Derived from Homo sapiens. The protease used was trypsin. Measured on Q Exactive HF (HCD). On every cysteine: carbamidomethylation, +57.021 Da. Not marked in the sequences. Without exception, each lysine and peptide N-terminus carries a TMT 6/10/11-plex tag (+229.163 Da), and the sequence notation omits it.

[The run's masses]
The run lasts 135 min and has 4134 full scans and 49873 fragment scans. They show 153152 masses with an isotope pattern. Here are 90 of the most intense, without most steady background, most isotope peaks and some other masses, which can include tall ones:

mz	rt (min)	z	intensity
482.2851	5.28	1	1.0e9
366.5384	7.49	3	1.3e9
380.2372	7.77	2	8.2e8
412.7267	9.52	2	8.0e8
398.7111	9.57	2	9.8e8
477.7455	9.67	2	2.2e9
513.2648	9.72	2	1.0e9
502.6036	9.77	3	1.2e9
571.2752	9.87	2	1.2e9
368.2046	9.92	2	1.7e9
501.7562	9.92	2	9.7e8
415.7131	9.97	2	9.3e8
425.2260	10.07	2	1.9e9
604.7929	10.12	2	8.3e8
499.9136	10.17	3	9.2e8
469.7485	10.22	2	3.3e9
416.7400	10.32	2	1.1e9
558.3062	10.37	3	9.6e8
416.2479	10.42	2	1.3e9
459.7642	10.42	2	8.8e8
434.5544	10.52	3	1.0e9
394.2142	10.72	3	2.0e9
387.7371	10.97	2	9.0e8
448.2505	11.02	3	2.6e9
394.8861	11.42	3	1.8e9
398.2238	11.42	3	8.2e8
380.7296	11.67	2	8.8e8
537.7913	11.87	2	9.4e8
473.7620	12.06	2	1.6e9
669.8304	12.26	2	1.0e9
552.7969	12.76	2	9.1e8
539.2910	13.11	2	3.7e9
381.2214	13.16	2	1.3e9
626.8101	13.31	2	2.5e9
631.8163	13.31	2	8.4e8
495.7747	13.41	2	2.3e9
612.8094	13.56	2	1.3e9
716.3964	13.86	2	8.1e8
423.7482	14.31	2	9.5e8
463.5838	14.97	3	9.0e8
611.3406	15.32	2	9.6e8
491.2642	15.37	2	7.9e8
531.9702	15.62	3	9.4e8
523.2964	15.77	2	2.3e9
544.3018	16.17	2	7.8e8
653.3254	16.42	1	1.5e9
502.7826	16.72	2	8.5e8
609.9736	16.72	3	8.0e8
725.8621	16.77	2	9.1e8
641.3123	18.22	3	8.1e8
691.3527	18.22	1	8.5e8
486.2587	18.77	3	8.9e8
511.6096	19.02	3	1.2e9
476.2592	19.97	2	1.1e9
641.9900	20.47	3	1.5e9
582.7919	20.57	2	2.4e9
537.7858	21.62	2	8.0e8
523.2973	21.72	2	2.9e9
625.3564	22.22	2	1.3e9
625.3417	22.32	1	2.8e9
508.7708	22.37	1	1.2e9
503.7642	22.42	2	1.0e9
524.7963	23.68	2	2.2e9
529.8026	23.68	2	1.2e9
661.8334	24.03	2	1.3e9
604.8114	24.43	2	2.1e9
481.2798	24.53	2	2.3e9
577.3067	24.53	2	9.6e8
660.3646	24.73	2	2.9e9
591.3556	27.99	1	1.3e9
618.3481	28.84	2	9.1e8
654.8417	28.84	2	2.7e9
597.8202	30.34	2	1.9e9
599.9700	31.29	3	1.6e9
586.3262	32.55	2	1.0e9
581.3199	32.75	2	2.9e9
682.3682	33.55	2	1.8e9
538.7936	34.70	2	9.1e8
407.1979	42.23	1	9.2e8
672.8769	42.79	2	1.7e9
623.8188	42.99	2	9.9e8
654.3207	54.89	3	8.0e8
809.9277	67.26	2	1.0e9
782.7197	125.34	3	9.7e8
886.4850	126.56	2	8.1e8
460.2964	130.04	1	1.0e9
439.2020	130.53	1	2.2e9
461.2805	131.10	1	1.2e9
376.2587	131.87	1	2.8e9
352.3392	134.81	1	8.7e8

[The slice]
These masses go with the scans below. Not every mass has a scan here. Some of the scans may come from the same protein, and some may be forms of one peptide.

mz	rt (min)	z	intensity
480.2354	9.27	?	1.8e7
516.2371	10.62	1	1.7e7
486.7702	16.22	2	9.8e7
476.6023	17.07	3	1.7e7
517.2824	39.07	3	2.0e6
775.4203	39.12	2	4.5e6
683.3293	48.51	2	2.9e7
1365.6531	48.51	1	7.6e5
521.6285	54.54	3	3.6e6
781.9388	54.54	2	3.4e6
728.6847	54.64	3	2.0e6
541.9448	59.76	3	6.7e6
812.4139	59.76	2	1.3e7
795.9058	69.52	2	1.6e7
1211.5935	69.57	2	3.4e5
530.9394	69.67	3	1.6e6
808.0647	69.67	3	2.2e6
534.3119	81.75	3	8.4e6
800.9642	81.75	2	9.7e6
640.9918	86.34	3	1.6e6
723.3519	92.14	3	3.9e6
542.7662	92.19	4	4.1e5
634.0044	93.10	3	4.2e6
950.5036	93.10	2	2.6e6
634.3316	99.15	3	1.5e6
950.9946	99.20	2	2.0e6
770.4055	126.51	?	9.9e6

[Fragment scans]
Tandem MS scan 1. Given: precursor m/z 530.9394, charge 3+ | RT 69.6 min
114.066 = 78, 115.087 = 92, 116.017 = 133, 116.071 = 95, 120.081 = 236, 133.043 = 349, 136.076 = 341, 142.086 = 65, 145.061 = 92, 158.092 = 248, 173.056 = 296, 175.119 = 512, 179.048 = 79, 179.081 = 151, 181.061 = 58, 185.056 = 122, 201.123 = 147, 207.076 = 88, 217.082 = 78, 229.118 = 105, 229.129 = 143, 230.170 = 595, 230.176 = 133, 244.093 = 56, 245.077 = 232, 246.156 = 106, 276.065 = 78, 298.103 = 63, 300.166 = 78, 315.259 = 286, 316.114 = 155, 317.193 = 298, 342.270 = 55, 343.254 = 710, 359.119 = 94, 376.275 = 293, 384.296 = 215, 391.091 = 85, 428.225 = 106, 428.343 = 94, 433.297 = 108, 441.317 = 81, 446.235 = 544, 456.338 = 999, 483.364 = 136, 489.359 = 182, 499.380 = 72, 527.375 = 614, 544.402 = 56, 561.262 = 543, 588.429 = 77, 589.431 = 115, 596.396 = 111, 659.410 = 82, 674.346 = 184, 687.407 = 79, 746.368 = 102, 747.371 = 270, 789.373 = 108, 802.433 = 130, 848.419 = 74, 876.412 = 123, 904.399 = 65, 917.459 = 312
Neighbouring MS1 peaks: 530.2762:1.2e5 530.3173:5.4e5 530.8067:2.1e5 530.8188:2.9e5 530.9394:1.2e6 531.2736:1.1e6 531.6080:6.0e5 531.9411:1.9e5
Peptide: ILACDDLDEAAR
Est. probability: 0.99
Peak identities:
456.338	b2
343.254	b1
527.375	b3
230.170	tag ion
446.235	y4
561.262	y5
175.119	y1
133.043	immonium C(cam)
917.459	b6
317.193	y3
315.259	a1
158.092	y1-NH3
245.077	int. DE
674.346	y6
316.114	int. DEA
201.123	int. DL-CO
229.129	y2-NH3
802.433	b5
789.373	y7
428.225	y4-H2O
246.156	y2
229.118	int. DL
428.343	a2
391.091	int. CDD
659.410	a4
687.407	b4
300.166	y3-NH3
217.082	int. DE-CO
276.065	int. CD
499.380	a3
904.399	y8
298.103	int. DEA-H2O

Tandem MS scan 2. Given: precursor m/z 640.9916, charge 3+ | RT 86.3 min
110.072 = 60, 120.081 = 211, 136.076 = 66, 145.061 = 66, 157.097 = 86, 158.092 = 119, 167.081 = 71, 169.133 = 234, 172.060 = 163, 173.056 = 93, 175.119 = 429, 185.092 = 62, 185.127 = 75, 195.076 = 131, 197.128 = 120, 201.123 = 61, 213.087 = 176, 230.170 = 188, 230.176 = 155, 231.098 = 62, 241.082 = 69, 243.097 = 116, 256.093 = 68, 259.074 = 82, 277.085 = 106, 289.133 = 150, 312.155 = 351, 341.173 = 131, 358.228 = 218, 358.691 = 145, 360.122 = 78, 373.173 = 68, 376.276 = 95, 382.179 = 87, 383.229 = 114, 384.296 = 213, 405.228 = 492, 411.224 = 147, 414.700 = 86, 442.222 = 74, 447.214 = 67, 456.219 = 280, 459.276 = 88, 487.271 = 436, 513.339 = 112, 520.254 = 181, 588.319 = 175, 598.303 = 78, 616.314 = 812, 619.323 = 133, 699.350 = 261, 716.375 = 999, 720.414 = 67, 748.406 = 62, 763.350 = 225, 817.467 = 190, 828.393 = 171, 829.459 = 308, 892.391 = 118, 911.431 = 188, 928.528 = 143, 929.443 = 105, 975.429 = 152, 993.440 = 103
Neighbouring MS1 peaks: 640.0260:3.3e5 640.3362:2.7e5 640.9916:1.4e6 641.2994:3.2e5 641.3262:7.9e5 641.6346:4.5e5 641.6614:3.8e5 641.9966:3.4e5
Peptide: GAEEM[+15.9949]ETVIPVDVMR
Est. probability: 0.99
Peak identities:
716.375	y6
616.314	b4
405.228	y3
487.271	b3
175.119	y1
312.155	int. PVD
829.459	y7
699.350	y6-NH3
169.133	int. PV-CO
763.350	b5
358.228	b2
230.170	tag ion
520.254	y4
213.087	int. ET-H2O
588.319	a4
828.393	b6-CH4SO
975.429	b7-H2O
289.133	y2-NH3
411.224	int. PVDV
358.691	y6²⁺
928.528	y8
619.323	y5
197.128	int. PV
158.092	y1-NH3
892.391	b6
277.085	int. EM[+15.9949]
929.443	b7-CH4SO
993.440	b7
459.276	a3
259.074	int. EM[+15.9949]-H2O
598.303	b4-H2O
231.098	int. ET
201.123	int. TV

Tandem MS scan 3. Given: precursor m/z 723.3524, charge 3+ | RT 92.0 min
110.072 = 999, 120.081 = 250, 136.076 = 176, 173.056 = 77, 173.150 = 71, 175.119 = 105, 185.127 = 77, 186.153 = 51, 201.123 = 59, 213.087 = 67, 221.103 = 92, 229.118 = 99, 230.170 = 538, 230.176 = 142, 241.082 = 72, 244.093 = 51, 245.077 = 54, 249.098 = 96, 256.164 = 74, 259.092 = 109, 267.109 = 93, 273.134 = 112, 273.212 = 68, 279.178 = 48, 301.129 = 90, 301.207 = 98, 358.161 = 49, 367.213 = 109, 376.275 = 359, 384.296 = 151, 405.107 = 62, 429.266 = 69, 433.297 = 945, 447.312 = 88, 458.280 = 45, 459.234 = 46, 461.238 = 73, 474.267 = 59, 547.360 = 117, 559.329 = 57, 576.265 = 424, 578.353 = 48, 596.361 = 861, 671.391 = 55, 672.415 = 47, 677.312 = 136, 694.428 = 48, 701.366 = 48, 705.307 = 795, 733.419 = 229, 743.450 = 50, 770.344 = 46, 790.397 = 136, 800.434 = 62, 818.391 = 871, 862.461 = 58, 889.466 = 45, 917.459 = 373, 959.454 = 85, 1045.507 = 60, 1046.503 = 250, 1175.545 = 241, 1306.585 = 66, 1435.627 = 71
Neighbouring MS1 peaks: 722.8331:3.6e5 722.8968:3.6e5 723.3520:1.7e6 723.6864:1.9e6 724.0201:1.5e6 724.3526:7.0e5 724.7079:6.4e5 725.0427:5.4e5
Peptide: ACDELVEEMEHYGK
Est. probability: 0.99
Peak identities:
110.072	immonium H
433.297	y2
818.391	b5
596.361	y3
705.307	b4
230.170	tag ion
576.265	b3
917.459	b6
376.275	y1
1046.503	b7
1175.545	b8
733.419	y4
136.076	immonium Y
790.397	a5
677.312	a4
273.134	int. HY-CO
259.092	int. EE
367.213	y4²⁺
229.118	int. VE
301.207	b1
249.098	int. EH-H2O
267.109	int. EH
301.129	int. HY
461.238	b2
241.082	int. EE-H2O
1435.627	b10
273.212	a1
1306.585	b9
405.107	int. CDE
201.123	int. VE-CO
862.461	y5
245.077	int. DE
358.161	int. DEL
578.353	y3-H2O
889.466	a6

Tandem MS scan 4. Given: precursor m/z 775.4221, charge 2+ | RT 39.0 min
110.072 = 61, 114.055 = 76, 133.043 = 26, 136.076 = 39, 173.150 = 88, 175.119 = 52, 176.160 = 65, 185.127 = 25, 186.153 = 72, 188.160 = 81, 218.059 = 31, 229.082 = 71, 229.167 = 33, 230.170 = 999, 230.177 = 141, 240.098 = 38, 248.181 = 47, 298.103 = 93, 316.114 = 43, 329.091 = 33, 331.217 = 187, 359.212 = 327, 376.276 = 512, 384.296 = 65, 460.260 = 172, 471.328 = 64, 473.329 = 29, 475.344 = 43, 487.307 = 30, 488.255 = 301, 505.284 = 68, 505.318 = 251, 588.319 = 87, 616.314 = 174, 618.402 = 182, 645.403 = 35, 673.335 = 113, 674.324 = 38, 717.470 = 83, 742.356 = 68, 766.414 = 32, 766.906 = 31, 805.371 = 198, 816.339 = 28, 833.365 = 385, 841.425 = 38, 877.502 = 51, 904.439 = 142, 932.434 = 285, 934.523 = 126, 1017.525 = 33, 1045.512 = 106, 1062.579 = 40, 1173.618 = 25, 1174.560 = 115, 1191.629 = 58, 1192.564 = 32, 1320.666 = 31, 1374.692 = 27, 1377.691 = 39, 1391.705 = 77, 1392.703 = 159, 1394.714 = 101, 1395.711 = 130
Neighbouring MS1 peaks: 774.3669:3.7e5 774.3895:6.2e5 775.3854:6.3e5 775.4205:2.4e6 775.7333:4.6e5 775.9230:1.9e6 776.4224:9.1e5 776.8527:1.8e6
Peptide: EEQGCVIEK
Est. probability: 0.99
Peak identities:
230.170	tag ion
376.276	y1
833.365	b5
359.212	b1
488.255	b2
932.434	b6
505.318	y2
805.371	a5
331.217	a1
618.402	y3
616.314	b3
460.260	a2
904.439	a6
934.523	y6
1174.560	b8
673.335	b4
1045.512	b7
588.319	a3
717.470	y4
1191.629	y8
877.502	y5
1062.579	y7
1017.525	a7
766.414	precursor-H2O²⁺
766.906	precursor-NH3²⁺
218.059	int. GC
487.307	y2-H2O
816.339	b5-NH3
133.043	immonium C(cam)
1173.618	y8-H2O

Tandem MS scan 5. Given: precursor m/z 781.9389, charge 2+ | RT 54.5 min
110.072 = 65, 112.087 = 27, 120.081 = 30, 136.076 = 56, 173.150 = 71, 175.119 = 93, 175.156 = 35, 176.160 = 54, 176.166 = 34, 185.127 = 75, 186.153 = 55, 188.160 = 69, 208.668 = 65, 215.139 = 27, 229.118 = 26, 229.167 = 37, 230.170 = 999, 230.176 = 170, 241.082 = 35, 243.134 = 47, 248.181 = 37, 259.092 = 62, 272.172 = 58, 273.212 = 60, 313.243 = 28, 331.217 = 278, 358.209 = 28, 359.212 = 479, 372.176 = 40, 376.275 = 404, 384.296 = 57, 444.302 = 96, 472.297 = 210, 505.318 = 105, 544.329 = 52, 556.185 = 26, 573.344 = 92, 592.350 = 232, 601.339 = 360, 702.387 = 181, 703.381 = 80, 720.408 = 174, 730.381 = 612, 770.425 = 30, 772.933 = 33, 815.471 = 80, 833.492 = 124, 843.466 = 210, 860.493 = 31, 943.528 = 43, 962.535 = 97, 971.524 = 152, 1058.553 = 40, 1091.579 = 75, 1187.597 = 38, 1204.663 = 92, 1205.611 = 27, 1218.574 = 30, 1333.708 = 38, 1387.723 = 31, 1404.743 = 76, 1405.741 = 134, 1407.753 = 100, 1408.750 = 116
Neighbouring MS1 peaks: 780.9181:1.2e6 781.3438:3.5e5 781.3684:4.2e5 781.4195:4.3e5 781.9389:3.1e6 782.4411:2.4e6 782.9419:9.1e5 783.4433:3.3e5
Peptide: ELEEIQSEK
Est. probability: 0.99
Peak identities:
230.170	tag ion
730.381	b4
359.212	b1
376.275	y1
601.339	b3
331.217	a1
592.350	y3
843.466	b5
472.297	b2
702.387	a4
720.408	y4
971.524	b6
833.492	y5
505.318	y2
962.535	y6
444.302	a2
1204.663	y8
573.344	a3
703.381	y4-NH3
815.471	a5
1091.579	y7
259.092	int. EE
243.134	int. LE
943.528	a6
1058.553	b7
372.176	int. LEE
1187.597	b8
241.082	int. EE-H2O
772.933	precursor-H2O²⁺
215.139	int. LE-CO

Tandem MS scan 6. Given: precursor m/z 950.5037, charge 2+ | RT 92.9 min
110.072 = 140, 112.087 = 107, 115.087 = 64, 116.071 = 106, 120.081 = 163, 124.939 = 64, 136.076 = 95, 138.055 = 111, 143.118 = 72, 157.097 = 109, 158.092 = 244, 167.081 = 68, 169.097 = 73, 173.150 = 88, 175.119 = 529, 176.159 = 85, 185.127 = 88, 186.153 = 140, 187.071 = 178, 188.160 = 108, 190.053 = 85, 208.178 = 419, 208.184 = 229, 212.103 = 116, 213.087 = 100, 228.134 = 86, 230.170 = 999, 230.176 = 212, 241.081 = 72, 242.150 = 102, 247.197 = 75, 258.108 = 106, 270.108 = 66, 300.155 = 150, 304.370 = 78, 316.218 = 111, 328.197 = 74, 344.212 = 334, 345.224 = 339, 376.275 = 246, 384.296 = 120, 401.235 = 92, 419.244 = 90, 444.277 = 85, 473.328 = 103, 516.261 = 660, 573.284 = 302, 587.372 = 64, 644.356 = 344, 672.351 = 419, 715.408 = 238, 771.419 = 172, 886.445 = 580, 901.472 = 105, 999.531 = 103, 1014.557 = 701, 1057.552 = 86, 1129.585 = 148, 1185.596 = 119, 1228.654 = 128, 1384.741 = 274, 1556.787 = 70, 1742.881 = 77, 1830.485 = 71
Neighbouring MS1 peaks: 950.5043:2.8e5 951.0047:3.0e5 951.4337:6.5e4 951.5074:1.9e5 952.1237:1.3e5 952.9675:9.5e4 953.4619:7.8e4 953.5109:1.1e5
Peptide: NGDGVVDIGELQEGLR
Est. probability: 0.99
Peak identities:
230.170	tag ion
1014.557	y9
516.261	b3
886.445	b7
175.119	y1
672.351	b5
644.356	a5
345.224	y3
344.212	b1
573.284	b4
1384.741	y13
158.092	y1-NH3
715.408	y6
187.071	int. GE
771.419	b6
300.155	int. IGE
1129.585	y10
1228.654	y11
1185.596	b10
316.218	a1
157.097	int. GV
112.087	immonium R-NH3
258.108	int. QE
901.472	y8
999.531	b8
242.150	int. LQ
401.235	b2
328.197	y3-NH3
1556.787	y15

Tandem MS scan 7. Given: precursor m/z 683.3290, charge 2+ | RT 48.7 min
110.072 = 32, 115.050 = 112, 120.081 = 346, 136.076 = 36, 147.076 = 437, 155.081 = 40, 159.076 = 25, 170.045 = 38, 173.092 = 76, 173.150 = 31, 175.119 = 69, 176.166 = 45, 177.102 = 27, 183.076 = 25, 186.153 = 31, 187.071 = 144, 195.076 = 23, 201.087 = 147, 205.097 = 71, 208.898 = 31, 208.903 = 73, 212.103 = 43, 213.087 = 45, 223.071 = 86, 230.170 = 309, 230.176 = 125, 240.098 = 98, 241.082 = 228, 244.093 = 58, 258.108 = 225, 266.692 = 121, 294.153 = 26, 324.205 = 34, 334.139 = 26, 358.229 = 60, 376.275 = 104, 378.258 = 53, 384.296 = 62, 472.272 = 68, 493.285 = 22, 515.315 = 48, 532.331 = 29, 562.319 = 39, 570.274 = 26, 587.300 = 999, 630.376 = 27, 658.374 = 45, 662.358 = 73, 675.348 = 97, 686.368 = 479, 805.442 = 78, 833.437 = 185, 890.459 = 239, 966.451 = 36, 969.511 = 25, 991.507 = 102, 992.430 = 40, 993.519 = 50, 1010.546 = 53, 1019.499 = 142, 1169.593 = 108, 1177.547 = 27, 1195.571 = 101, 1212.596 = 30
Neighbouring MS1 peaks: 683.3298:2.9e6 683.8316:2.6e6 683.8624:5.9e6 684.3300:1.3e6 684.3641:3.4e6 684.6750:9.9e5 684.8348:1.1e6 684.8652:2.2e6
Peptide: QNDVFGEAEQ
Est. probability: 0.99
Peak identities:
587.300	b3
686.368	b4
147.076	y1
120.081	immonium F
230.170	tag ion
890.459	b6
258.108	y2-H2O
833.437	b5
201.087	int. EA
187.071	int. GE
1019.499	b7
991.507	a7
805.442	a5
173.092	int. EA-CO
205.097	int. FG
472.272	b2
358.229	b1
658.374	a4
177.102	int. FG-CO
570.274	b3-NH3
334.139	int. FGE
159.076	int. GE-CO
183.076	int. EA-H2O

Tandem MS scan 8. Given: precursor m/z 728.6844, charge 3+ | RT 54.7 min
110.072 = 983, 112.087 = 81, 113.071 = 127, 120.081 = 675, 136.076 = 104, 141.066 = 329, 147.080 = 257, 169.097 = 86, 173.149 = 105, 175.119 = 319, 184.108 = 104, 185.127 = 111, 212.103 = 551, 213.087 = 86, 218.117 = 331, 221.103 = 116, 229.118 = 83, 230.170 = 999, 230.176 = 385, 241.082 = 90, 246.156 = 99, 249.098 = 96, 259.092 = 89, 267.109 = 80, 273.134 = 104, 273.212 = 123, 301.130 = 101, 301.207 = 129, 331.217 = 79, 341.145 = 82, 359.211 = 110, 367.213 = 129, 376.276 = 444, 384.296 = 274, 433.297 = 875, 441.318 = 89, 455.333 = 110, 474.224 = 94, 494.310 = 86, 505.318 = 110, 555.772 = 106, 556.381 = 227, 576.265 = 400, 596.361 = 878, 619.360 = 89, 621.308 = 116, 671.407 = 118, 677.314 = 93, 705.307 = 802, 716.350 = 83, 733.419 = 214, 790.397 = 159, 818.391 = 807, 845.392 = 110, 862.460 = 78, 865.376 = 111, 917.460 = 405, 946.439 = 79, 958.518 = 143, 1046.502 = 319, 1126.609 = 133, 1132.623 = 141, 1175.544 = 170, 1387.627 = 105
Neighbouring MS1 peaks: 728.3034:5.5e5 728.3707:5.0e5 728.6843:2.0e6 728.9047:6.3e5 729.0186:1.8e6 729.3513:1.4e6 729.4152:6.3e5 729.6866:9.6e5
Compared with scan 3, this peptide measures about 16.00 Da heavier. The peaks in common include scan 3's b7, b8, y1, y2, y3, y4, y4²⁺ and y5.
Peptide: ACDELVEEM[+15.9949]EHYGK
Est. probability: 0.99
Peak identities:
230.170	tag ion
110.072	immonium H
596.361	y3
433.297	y2
818.391	b5
705.307	b4
376.276	y1
917.460	b6
576.265	b3
1046.502	b7
733.419	y4
1175.544	b8
790.397	a5
367.213	y4²⁺
301.207	b1
273.212	a1
1387.627	b10-CH4SO
273.134	int. HY-CO
136.076	immonium Y
301.130	int. HY
249.098	int. EH-H2O
677.314	a4
241.082	int. EE-H2O
259.092	int. EE
229.118	int. VE
267.109	int. EH
862.460	y5

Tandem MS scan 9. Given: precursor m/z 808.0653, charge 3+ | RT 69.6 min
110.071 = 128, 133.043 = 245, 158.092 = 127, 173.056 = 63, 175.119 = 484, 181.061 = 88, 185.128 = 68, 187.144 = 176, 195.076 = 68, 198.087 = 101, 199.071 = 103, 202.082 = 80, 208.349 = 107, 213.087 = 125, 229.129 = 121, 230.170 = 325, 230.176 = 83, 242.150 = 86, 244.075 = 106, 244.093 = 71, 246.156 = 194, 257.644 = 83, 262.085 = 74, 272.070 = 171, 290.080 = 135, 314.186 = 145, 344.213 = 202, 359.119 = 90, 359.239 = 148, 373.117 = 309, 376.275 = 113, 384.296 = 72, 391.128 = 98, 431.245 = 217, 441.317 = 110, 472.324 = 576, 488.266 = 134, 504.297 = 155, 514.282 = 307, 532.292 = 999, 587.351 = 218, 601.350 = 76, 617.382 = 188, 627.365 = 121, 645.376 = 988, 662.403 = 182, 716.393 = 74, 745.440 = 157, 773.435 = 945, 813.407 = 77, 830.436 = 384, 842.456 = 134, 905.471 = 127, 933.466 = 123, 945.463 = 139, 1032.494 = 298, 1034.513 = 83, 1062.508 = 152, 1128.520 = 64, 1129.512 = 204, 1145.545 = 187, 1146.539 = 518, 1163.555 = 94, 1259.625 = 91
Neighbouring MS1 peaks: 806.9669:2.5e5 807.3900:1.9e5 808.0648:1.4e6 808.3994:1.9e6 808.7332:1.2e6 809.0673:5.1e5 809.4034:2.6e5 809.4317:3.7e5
Peptide: NSTLQCETINSDNEDLLAR
Est. probability: 0.99
Peak identities:
532.292	b3
645.376	b4
773.435	b5
472.324	y4
1146.539	y10
175.119	y1
830.436	y7
230.170	tag ion
373.117	int. CET-H2O
514.282	b3-H2O
1032.494	y9
133.043	immonium C(cam)
587.351	y5
431.245	b2
1129.512	y10-NH3
344.213	b1
246.156	y2
617.382	a4
1145.545	b8-H2O
272.070	int. CE-H2O
745.440	a5
504.297	a3
1062.508	b7
359.239	y3
945.463	y8
290.080	int. CE
158.092	y1-NH3
905.471	a6
933.466	b6
627.365	b4-H2O
229.129	y2-NH3
391.128	int. CET
1163.555	b8
1259.625	y11
359.119	int. DNE
242.150	int. LQ
1034.513	a7
202.082	int. NS
813.407	y7-NH3
716.393	y6
262.085	int. CE-CO
244.093	int. NE
185.128	int. LA
1128.520	y10-H2O

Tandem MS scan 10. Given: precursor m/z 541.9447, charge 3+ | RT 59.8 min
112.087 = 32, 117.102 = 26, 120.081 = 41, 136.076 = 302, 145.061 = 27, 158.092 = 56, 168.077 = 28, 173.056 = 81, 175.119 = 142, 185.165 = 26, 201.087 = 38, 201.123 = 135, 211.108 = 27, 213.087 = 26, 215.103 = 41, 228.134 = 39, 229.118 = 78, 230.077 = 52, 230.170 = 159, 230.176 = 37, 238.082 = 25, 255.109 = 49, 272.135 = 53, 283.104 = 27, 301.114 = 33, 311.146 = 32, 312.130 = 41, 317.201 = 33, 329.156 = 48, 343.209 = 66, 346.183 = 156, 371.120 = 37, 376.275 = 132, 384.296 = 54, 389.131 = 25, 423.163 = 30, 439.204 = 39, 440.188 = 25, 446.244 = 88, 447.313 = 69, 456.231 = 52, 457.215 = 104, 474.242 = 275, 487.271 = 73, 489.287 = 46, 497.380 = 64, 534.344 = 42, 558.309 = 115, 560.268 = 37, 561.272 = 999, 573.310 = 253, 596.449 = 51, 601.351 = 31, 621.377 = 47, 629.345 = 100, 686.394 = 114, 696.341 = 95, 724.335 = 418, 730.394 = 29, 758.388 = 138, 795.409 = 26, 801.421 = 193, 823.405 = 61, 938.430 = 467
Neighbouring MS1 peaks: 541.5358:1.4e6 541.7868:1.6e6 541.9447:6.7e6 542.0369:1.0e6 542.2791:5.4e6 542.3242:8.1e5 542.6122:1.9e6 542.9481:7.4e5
Peptide: SEDYVDIVQGNR
Est. probability: 0.99
Peak identities:
561.272	b3
938.430	b6
724.335	b4
136.076	immonium Y
474.242	y4
573.310	y5
801.421	y7
230.170	tag ion
346.183	y3
175.119	y1
201.123	int. DI-CO
686.394	y6
457.215	y4-NH3
696.341	a4
446.244	b2
229.118	int. DI
823.405	b5
158.092	y1-NH3
272.135	y2-NH3
456.231	y4-H2O
329.156	y3-NH3
215.103	int. VD
228.134	int. VQ
317.201	b1
112.087	immonium R-NH3
795.409	a5

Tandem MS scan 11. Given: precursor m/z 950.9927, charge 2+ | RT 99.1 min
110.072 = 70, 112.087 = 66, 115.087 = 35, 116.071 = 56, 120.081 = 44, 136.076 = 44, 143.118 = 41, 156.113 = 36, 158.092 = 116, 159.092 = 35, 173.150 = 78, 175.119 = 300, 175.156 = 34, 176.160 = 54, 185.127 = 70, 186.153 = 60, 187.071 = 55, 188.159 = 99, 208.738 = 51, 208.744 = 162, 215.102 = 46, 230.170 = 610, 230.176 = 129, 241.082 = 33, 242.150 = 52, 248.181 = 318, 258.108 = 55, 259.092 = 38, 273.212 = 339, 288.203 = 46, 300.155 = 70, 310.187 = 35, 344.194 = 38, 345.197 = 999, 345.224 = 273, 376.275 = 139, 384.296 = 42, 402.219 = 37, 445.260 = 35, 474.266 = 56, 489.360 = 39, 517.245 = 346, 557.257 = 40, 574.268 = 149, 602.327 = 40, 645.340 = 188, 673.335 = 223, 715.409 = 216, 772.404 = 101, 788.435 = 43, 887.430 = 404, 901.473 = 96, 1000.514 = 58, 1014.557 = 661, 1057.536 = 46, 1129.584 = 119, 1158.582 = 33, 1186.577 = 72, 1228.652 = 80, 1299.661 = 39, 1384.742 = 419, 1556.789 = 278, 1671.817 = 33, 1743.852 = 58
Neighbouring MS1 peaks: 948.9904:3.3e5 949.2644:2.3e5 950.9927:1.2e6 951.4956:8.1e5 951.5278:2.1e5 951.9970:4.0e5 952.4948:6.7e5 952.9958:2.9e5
Compared with scan 6, this peptide measures about 0.98 Da heavier. Recurring here: that scan's y1, y3, y6, y8, y9, y10, y11 and y13. Shifted by that mass: that scan's b1 to 345.197, b2 to 402.219, b3 to 517.245, b4 to 574.268, b5 to 673.335.
Peptide: N[+0.9840]GDGVVDIGELQEGLR
Est. probability: 0.99
Peak identities:
345.197	b1
1014.557	y9
230.170	tag ion
1384.742	y13
887.430	b7
517.245	b3
175.119	y1
345.224	y3
673.335	b5
715.409	y6
645.340	a5
574.268	b4
1129.584	y10
158.092	y1-NH3
772.404	b6
901.473	y8
1228.652	y11
1186.577	b10
300.155	int. IGE
112.087	immonium R-NH3
1000.514	b8
474.266	y4
258.108	int. QE
187.071	int. GE
242.150	int. LQ
215.102	int. VD
288.203	y2
1057.536	b9
602.327	y5
1299.661	b11
402.219	b2
1158.582	a10

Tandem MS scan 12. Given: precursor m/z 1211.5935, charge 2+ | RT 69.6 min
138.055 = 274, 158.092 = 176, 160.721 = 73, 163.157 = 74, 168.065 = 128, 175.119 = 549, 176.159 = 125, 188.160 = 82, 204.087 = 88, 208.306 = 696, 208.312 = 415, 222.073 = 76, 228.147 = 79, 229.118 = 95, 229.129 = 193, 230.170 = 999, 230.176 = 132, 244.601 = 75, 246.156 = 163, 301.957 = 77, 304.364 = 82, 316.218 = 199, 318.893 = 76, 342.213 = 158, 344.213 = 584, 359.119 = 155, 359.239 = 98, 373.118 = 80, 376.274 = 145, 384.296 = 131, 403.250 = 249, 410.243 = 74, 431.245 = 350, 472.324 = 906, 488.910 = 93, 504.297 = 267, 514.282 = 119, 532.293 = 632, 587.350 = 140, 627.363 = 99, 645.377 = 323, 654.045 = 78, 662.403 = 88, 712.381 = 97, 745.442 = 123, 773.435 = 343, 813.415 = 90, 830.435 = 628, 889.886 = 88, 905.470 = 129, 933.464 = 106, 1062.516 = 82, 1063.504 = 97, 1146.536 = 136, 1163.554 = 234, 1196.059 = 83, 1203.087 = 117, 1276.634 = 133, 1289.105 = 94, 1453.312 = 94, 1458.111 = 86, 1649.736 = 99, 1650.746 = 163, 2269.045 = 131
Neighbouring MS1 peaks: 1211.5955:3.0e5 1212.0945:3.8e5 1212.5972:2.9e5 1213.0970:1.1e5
Same neutral mass as scan 9, in a different charge state and at about the same time. Shared peaks include that scan's b8, y1, y2, y3, y4, y5, y7 and y10.
Peptide: NSTLQCETINSDNEDLLAR
Est. probability: 0.99
Peak identities:
230.170	tag ion
472.324	y4
532.293	b3
830.435	y7
344.213	b1
175.119	y1
431.245	b2
773.435	b5
645.377	b4
504.297	a3
403.250	a2
1163.554	b8
316.218	a1
229.129	y2-NH3
158.092	y1-NH3
246.156	y2
1650.746	y14 iso1
342.213	y3-NH3
359.119	int. DNE
587.350	y5
1146.536	y10
1276.634	b9
905.470	a6
745.442	a5
514.282	b3-H2O
933.464	b6
627.363	b4-H2O
1649.736	y14
359.239	y3
229.118	int. DL
813.415	y7-NH3
1062.516	b7
228.147	y2-H2O

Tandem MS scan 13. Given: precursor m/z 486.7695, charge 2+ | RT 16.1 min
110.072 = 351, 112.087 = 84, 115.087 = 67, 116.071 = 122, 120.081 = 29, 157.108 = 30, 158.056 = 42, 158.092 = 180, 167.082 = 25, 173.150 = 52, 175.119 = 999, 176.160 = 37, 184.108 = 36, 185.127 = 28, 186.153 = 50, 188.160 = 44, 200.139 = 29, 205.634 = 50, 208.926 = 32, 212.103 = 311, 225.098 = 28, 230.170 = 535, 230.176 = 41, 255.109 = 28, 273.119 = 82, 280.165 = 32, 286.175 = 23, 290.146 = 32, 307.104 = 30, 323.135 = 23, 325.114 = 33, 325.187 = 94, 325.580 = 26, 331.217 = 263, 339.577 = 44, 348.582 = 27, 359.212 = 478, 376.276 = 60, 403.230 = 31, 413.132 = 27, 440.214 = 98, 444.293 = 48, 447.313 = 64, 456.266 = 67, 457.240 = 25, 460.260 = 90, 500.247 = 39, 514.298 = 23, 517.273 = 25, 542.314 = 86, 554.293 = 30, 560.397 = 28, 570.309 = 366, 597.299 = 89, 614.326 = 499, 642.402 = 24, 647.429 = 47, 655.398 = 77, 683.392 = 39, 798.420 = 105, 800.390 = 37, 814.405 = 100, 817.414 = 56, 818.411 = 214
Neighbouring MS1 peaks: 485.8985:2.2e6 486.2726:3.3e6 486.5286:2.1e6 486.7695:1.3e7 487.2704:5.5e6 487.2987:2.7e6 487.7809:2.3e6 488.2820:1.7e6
Peptide: EVPGADR
Est. probability: 0.25
Other possibilities: EGLPGDR 0.05
The evidence is split between these peptides.
Peak identities (top candidate):
175.119	y1
230.170	tag ion
614.326	y6
359.212	b1
331.217	a1
158.092	y1-NH3
798.420	b6
325.187	int. VPGA
597.299	y6-NH3
112.087	immonium R-NH3
273.119	y2-NH3
655.398	a5
683.392	b5
290.146	y2
157.108	y1-H2O

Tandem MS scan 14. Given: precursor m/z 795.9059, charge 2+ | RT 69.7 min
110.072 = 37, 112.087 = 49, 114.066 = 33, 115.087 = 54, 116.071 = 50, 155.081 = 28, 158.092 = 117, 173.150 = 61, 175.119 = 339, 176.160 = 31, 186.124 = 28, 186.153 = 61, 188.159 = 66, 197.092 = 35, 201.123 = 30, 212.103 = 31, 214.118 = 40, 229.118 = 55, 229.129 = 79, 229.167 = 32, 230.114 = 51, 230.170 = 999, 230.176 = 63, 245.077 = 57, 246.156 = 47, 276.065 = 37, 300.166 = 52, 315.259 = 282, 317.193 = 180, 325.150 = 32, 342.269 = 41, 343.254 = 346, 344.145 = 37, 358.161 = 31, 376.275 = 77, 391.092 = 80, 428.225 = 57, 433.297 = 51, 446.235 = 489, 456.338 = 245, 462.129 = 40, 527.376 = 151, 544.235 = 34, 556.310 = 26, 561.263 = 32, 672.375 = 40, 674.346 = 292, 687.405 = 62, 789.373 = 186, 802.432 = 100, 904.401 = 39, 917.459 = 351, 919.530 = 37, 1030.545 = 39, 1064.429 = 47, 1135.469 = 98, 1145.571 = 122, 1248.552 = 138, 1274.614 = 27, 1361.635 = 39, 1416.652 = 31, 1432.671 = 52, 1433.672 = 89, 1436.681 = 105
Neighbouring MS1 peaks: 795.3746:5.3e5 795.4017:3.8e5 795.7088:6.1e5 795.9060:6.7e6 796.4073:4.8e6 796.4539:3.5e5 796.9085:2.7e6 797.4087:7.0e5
The same neutral mass as scan 1, in a different charge state and at about the same time. The peaks in common include that scan's y1, y2, y3, y4, y5, y6, y7 and y8.
Peptide: ILACDDLDEAAR
Est. probability: 0.99
Peak identities:
230.170	tag ion
446.235	y4
917.459	b6
343.254	b1
175.119	y1
674.346	y6
315.259	a1
456.338	b2
789.373	y7
317.193	y3
527.376	b3
1248.552	y11
1145.571	b8
158.092	y1-NH3
802.432	b5
1135.469	y10
391.092	int. CDD
229.129	y2-NH3
687.405	b4
428.225	y4-H2O
245.077	int. DE
229.118	int. DL
300.166	y3-NH3
112.087	immonium R-NH3
1064.429	y9
246.156	y2
462.129	int. ACDD
904.401	y8
1030.545	b7
276.065	int. CD
344.145	int. DDL
544.235	y5-NH3
561.263	y5
358.161	int. LDE
201.123	int. DL-CO
1274.614	b9

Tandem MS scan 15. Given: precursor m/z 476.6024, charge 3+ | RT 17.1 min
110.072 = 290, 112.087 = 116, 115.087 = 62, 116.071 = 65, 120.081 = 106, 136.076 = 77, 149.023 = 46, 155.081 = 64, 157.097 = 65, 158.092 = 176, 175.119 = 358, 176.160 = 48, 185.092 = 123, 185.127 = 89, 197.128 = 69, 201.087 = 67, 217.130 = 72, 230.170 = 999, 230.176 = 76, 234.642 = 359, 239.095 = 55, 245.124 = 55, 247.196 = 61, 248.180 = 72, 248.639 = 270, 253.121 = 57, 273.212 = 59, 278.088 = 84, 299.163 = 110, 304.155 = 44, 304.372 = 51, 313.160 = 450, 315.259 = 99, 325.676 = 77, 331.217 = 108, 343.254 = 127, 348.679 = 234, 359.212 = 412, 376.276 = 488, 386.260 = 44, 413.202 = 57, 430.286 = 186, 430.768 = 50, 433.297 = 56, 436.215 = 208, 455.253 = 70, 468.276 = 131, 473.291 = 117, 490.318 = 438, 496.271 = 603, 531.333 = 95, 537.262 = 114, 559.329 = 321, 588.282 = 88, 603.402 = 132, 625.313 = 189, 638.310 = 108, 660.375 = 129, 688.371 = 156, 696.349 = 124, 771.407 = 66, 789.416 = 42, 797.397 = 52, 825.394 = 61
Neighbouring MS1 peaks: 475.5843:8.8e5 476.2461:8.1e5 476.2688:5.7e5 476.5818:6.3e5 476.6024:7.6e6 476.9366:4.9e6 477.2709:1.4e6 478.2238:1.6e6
Peptide: EHEAEINK
Est. probability: 0.99
Peak identities:
230.170	tag ion
496.271	b2
376.276	y1
313.160	b3²⁺
490.318	y2
359.212	b1
110.072	immonium H
248.639	b2²⁺
348.679	b4²⁺
625.313	b3
603.402	y3
468.276	a2
696.349	b4
473.291	y2-NH3
331.217	a1
201.087	int. EA
825.394	b5
413.202	b5²⁺
797.397	a5
304.155	b3-H2O²⁺

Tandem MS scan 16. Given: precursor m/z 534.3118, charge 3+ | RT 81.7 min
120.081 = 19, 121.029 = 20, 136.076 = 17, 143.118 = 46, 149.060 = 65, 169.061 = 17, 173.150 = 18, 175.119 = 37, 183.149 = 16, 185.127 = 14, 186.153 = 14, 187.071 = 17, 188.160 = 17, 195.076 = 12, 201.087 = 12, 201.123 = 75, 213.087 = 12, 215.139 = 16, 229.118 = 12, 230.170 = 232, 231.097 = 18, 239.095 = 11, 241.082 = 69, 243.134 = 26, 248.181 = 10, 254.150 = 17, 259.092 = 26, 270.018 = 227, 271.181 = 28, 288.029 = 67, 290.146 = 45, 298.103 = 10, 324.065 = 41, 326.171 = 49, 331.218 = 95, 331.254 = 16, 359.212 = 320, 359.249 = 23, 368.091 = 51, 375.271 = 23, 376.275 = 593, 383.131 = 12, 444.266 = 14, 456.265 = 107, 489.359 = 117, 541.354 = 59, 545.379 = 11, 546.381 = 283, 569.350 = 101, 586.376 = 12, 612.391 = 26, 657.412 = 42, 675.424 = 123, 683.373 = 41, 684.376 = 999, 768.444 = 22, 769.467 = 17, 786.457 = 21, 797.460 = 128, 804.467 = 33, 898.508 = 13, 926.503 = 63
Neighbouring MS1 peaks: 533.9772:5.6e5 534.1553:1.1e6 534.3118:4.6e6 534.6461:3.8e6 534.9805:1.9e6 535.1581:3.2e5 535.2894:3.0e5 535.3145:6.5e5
Peptide: EPIDIEEGIK
Est. probability: 0.99
Peak identities:
684.376	b4
376.275	y1
359.212	b1
546.381	y3
230.170	tag ion
797.460	b5
675.424	y4
489.359	y2
456.265	b2
569.350	b3
331.218	a1
201.123	int. ID-CO
241.082	int. EE-H2O
926.503	b6
541.354	a3
326.171	int. PID
657.412	y4-H2O
804.467	y5
259.092	int. EE
243.134	int. IE
359.249	y1-NH3
786.457	y5-H2O
231.097	int. EE-CO
187.071	int. EG
769.467	a5
169.061	int. EG-H2O
215.139	int. IE-CO
898.508	a6
229.118	int. ID

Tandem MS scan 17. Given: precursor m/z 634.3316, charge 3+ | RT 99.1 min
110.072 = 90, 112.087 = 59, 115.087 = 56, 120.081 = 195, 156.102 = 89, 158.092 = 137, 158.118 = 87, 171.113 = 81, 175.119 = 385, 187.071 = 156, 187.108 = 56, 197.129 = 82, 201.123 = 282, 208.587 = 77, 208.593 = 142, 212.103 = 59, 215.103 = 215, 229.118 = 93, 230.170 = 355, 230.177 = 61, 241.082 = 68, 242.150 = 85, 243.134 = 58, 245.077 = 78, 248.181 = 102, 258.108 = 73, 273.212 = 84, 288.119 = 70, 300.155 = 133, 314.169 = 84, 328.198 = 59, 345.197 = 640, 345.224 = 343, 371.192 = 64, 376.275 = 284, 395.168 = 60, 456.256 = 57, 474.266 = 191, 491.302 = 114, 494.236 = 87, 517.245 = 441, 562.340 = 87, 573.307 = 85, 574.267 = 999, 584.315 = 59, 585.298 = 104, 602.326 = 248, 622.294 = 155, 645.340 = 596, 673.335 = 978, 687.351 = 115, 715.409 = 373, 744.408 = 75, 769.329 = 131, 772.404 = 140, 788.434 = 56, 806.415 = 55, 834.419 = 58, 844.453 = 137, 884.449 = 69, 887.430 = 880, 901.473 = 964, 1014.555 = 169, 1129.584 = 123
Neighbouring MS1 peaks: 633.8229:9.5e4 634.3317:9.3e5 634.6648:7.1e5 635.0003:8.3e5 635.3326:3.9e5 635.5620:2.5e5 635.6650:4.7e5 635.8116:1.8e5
Same neutral mass as scan 11, in a different charge state and at about the same time. The peaks in common include scan 11's y1, y3, y4, y5, y6, y8, y9 and y10.
Peptide: N[+0.9840]GDGVVDIGELQEGLR
Est. probability: 0.99
Peak identities:
574.267	b4
673.335	b5
901.473	y8
887.430	b7
345.197	b1
645.340	a5
517.245	b3
175.119	y1
715.409	y6
230.170	tag ion
345.224	y3
201.123	int. DI-CO
602.326	y5
215.103	int. VD
474.266	y4
1014.555	y9
187.071	int. GE
772.404	b6
158.092	y1-NH3
844.453	y7
300.155	int. IGE
1129.584	y10
585.298	y5-NH3
229.118	int. DI
242.150	int. LQ
314.169	int. VVD
171.113	int. IG
744.408	a6
258.108	int. QE
884.449	y8-NH3
371.192	int. ELQ
328.198	y3-NH3
584.315	y5-H2O
112.087	immonium R-NH3
243.134	int. EL
456.256	y4-H2O
187.108	int. VD-CO

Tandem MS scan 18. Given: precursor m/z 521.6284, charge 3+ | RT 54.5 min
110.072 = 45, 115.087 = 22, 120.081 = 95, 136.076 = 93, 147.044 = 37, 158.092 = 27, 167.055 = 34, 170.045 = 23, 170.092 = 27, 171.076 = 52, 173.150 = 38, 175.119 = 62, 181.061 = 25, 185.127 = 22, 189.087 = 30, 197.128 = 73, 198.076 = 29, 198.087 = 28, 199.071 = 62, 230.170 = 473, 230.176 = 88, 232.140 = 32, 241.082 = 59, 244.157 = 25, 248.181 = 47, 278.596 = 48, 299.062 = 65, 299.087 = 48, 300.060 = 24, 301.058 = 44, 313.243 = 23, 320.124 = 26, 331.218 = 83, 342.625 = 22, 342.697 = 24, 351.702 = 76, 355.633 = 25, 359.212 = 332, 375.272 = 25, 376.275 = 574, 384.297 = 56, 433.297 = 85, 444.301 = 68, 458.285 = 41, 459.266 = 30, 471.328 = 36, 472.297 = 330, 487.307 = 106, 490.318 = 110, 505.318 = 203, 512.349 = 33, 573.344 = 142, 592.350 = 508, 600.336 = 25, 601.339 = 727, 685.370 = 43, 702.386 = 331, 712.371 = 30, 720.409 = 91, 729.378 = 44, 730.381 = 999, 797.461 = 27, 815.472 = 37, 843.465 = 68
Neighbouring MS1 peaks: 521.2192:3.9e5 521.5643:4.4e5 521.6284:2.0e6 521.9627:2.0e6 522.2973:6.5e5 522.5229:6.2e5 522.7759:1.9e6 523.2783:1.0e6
The same neutral mass as scan 5, in a different charge state and at about the same time. The peaks in common include that scan's b2, b3, b4, b5, y1, y2, y3 and y4.
Peptide: ELEEIQSEK
Est. probability: 0.99
Peak identities:
730.381	b4
601.339	b3
376.275	y1
592.350	y3
230.170	tag ion
359.212	b1
702.386	a4
472.297	b2
505.318	y2
573.344	a3
487.307	y2-H2O
720.409	y4
331.218	a1
351.702	y4-H2O²⁺
843.465	b5
444.301	a2
815.472	a5
712.371	b4-H2O
244.157	y2-H2O²⁺

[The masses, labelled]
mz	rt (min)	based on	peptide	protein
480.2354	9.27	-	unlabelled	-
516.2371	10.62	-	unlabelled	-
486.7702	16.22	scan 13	EVPGADR (only a guess)	-
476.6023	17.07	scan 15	EHEAEINK	GCC2
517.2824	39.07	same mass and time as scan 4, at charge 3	EEQGCVIEK	GCC2
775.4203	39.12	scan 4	EEQGCVIEK	GCC2
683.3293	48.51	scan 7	QNDVFGEAEQ	GDI1
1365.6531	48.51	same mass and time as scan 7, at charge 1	QNDVFGEAEQ	GDI1
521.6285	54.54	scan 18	ELEEIQSEK	GCC2
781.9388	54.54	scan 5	ELEEIQSEK	GCC2
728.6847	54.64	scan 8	ACDELVEEM[+15.9949]EHYGK	PLOD2
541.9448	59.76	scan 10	SEDYVDIVQGNR	PLOD2
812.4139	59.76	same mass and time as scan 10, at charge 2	SEDYVDIVQGNR	PLOD2
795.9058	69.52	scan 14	ILACDDLDEAAR	SUCLA2
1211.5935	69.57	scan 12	NSTLQCETINSDNEDLLAR	GCC2
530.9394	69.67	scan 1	ILACDDLDEAAR	SUCLA2
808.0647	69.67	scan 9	NSTLQCETINSDNEDLLAR	GCC2
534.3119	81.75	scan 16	EPIDIEEGIK	SUCLA2
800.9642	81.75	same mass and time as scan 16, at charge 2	EPIDIEEGIK	SUCLA2
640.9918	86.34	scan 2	GAEEM[+15.9949]ETVIPVDVMR	PARK7
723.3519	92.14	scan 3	ACDELVEEMEHYGK	PLOD2
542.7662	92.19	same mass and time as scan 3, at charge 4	ACDELVEEMEHYGK	PLOD2
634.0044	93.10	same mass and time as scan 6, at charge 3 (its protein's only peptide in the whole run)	NGDGVVDIGELQEGLR	SLC25A24 (rests on one peptide)
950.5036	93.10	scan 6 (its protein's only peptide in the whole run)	NGDGVVDIGELQEGLR	SLC25A24 (rests on one peptide)
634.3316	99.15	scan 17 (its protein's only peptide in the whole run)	N[+0.9840]GDGVVDIGELQEGLR	SLC25A24 (rests on one peptide)
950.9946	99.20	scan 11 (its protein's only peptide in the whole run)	N[+0.9840]GDGVVDIGELQEGLR	SLC25A24 (rests on one peptide)
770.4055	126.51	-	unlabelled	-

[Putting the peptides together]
- Scans 1, 14 and 16: 2 peptides of Succinate--CoA ligase [ADP-forming] subunit beta, mitochondrial (SUCLA2, Q9P2R7). These scans cover residues 206-215 and 427-438 of its 463 residues.
- Scans 3, 8 and 10: 2 peptides of Procollagen-lysine,2-oxoglutarate 5-dioxygenase 2 (PLOD2, O00469). These scans cover residues 441-452 and 575-588 of its 737 residues.
- Scans 4, 5, 9, 12, 15 and 18: 4 peptides of GRIP and coiled-coil domain-containing protein 2 (GCC2, Q8IWJ2). These scans cover residues 265-272, 395-403, 846-854 and 1056-1074 of its 1684 residues.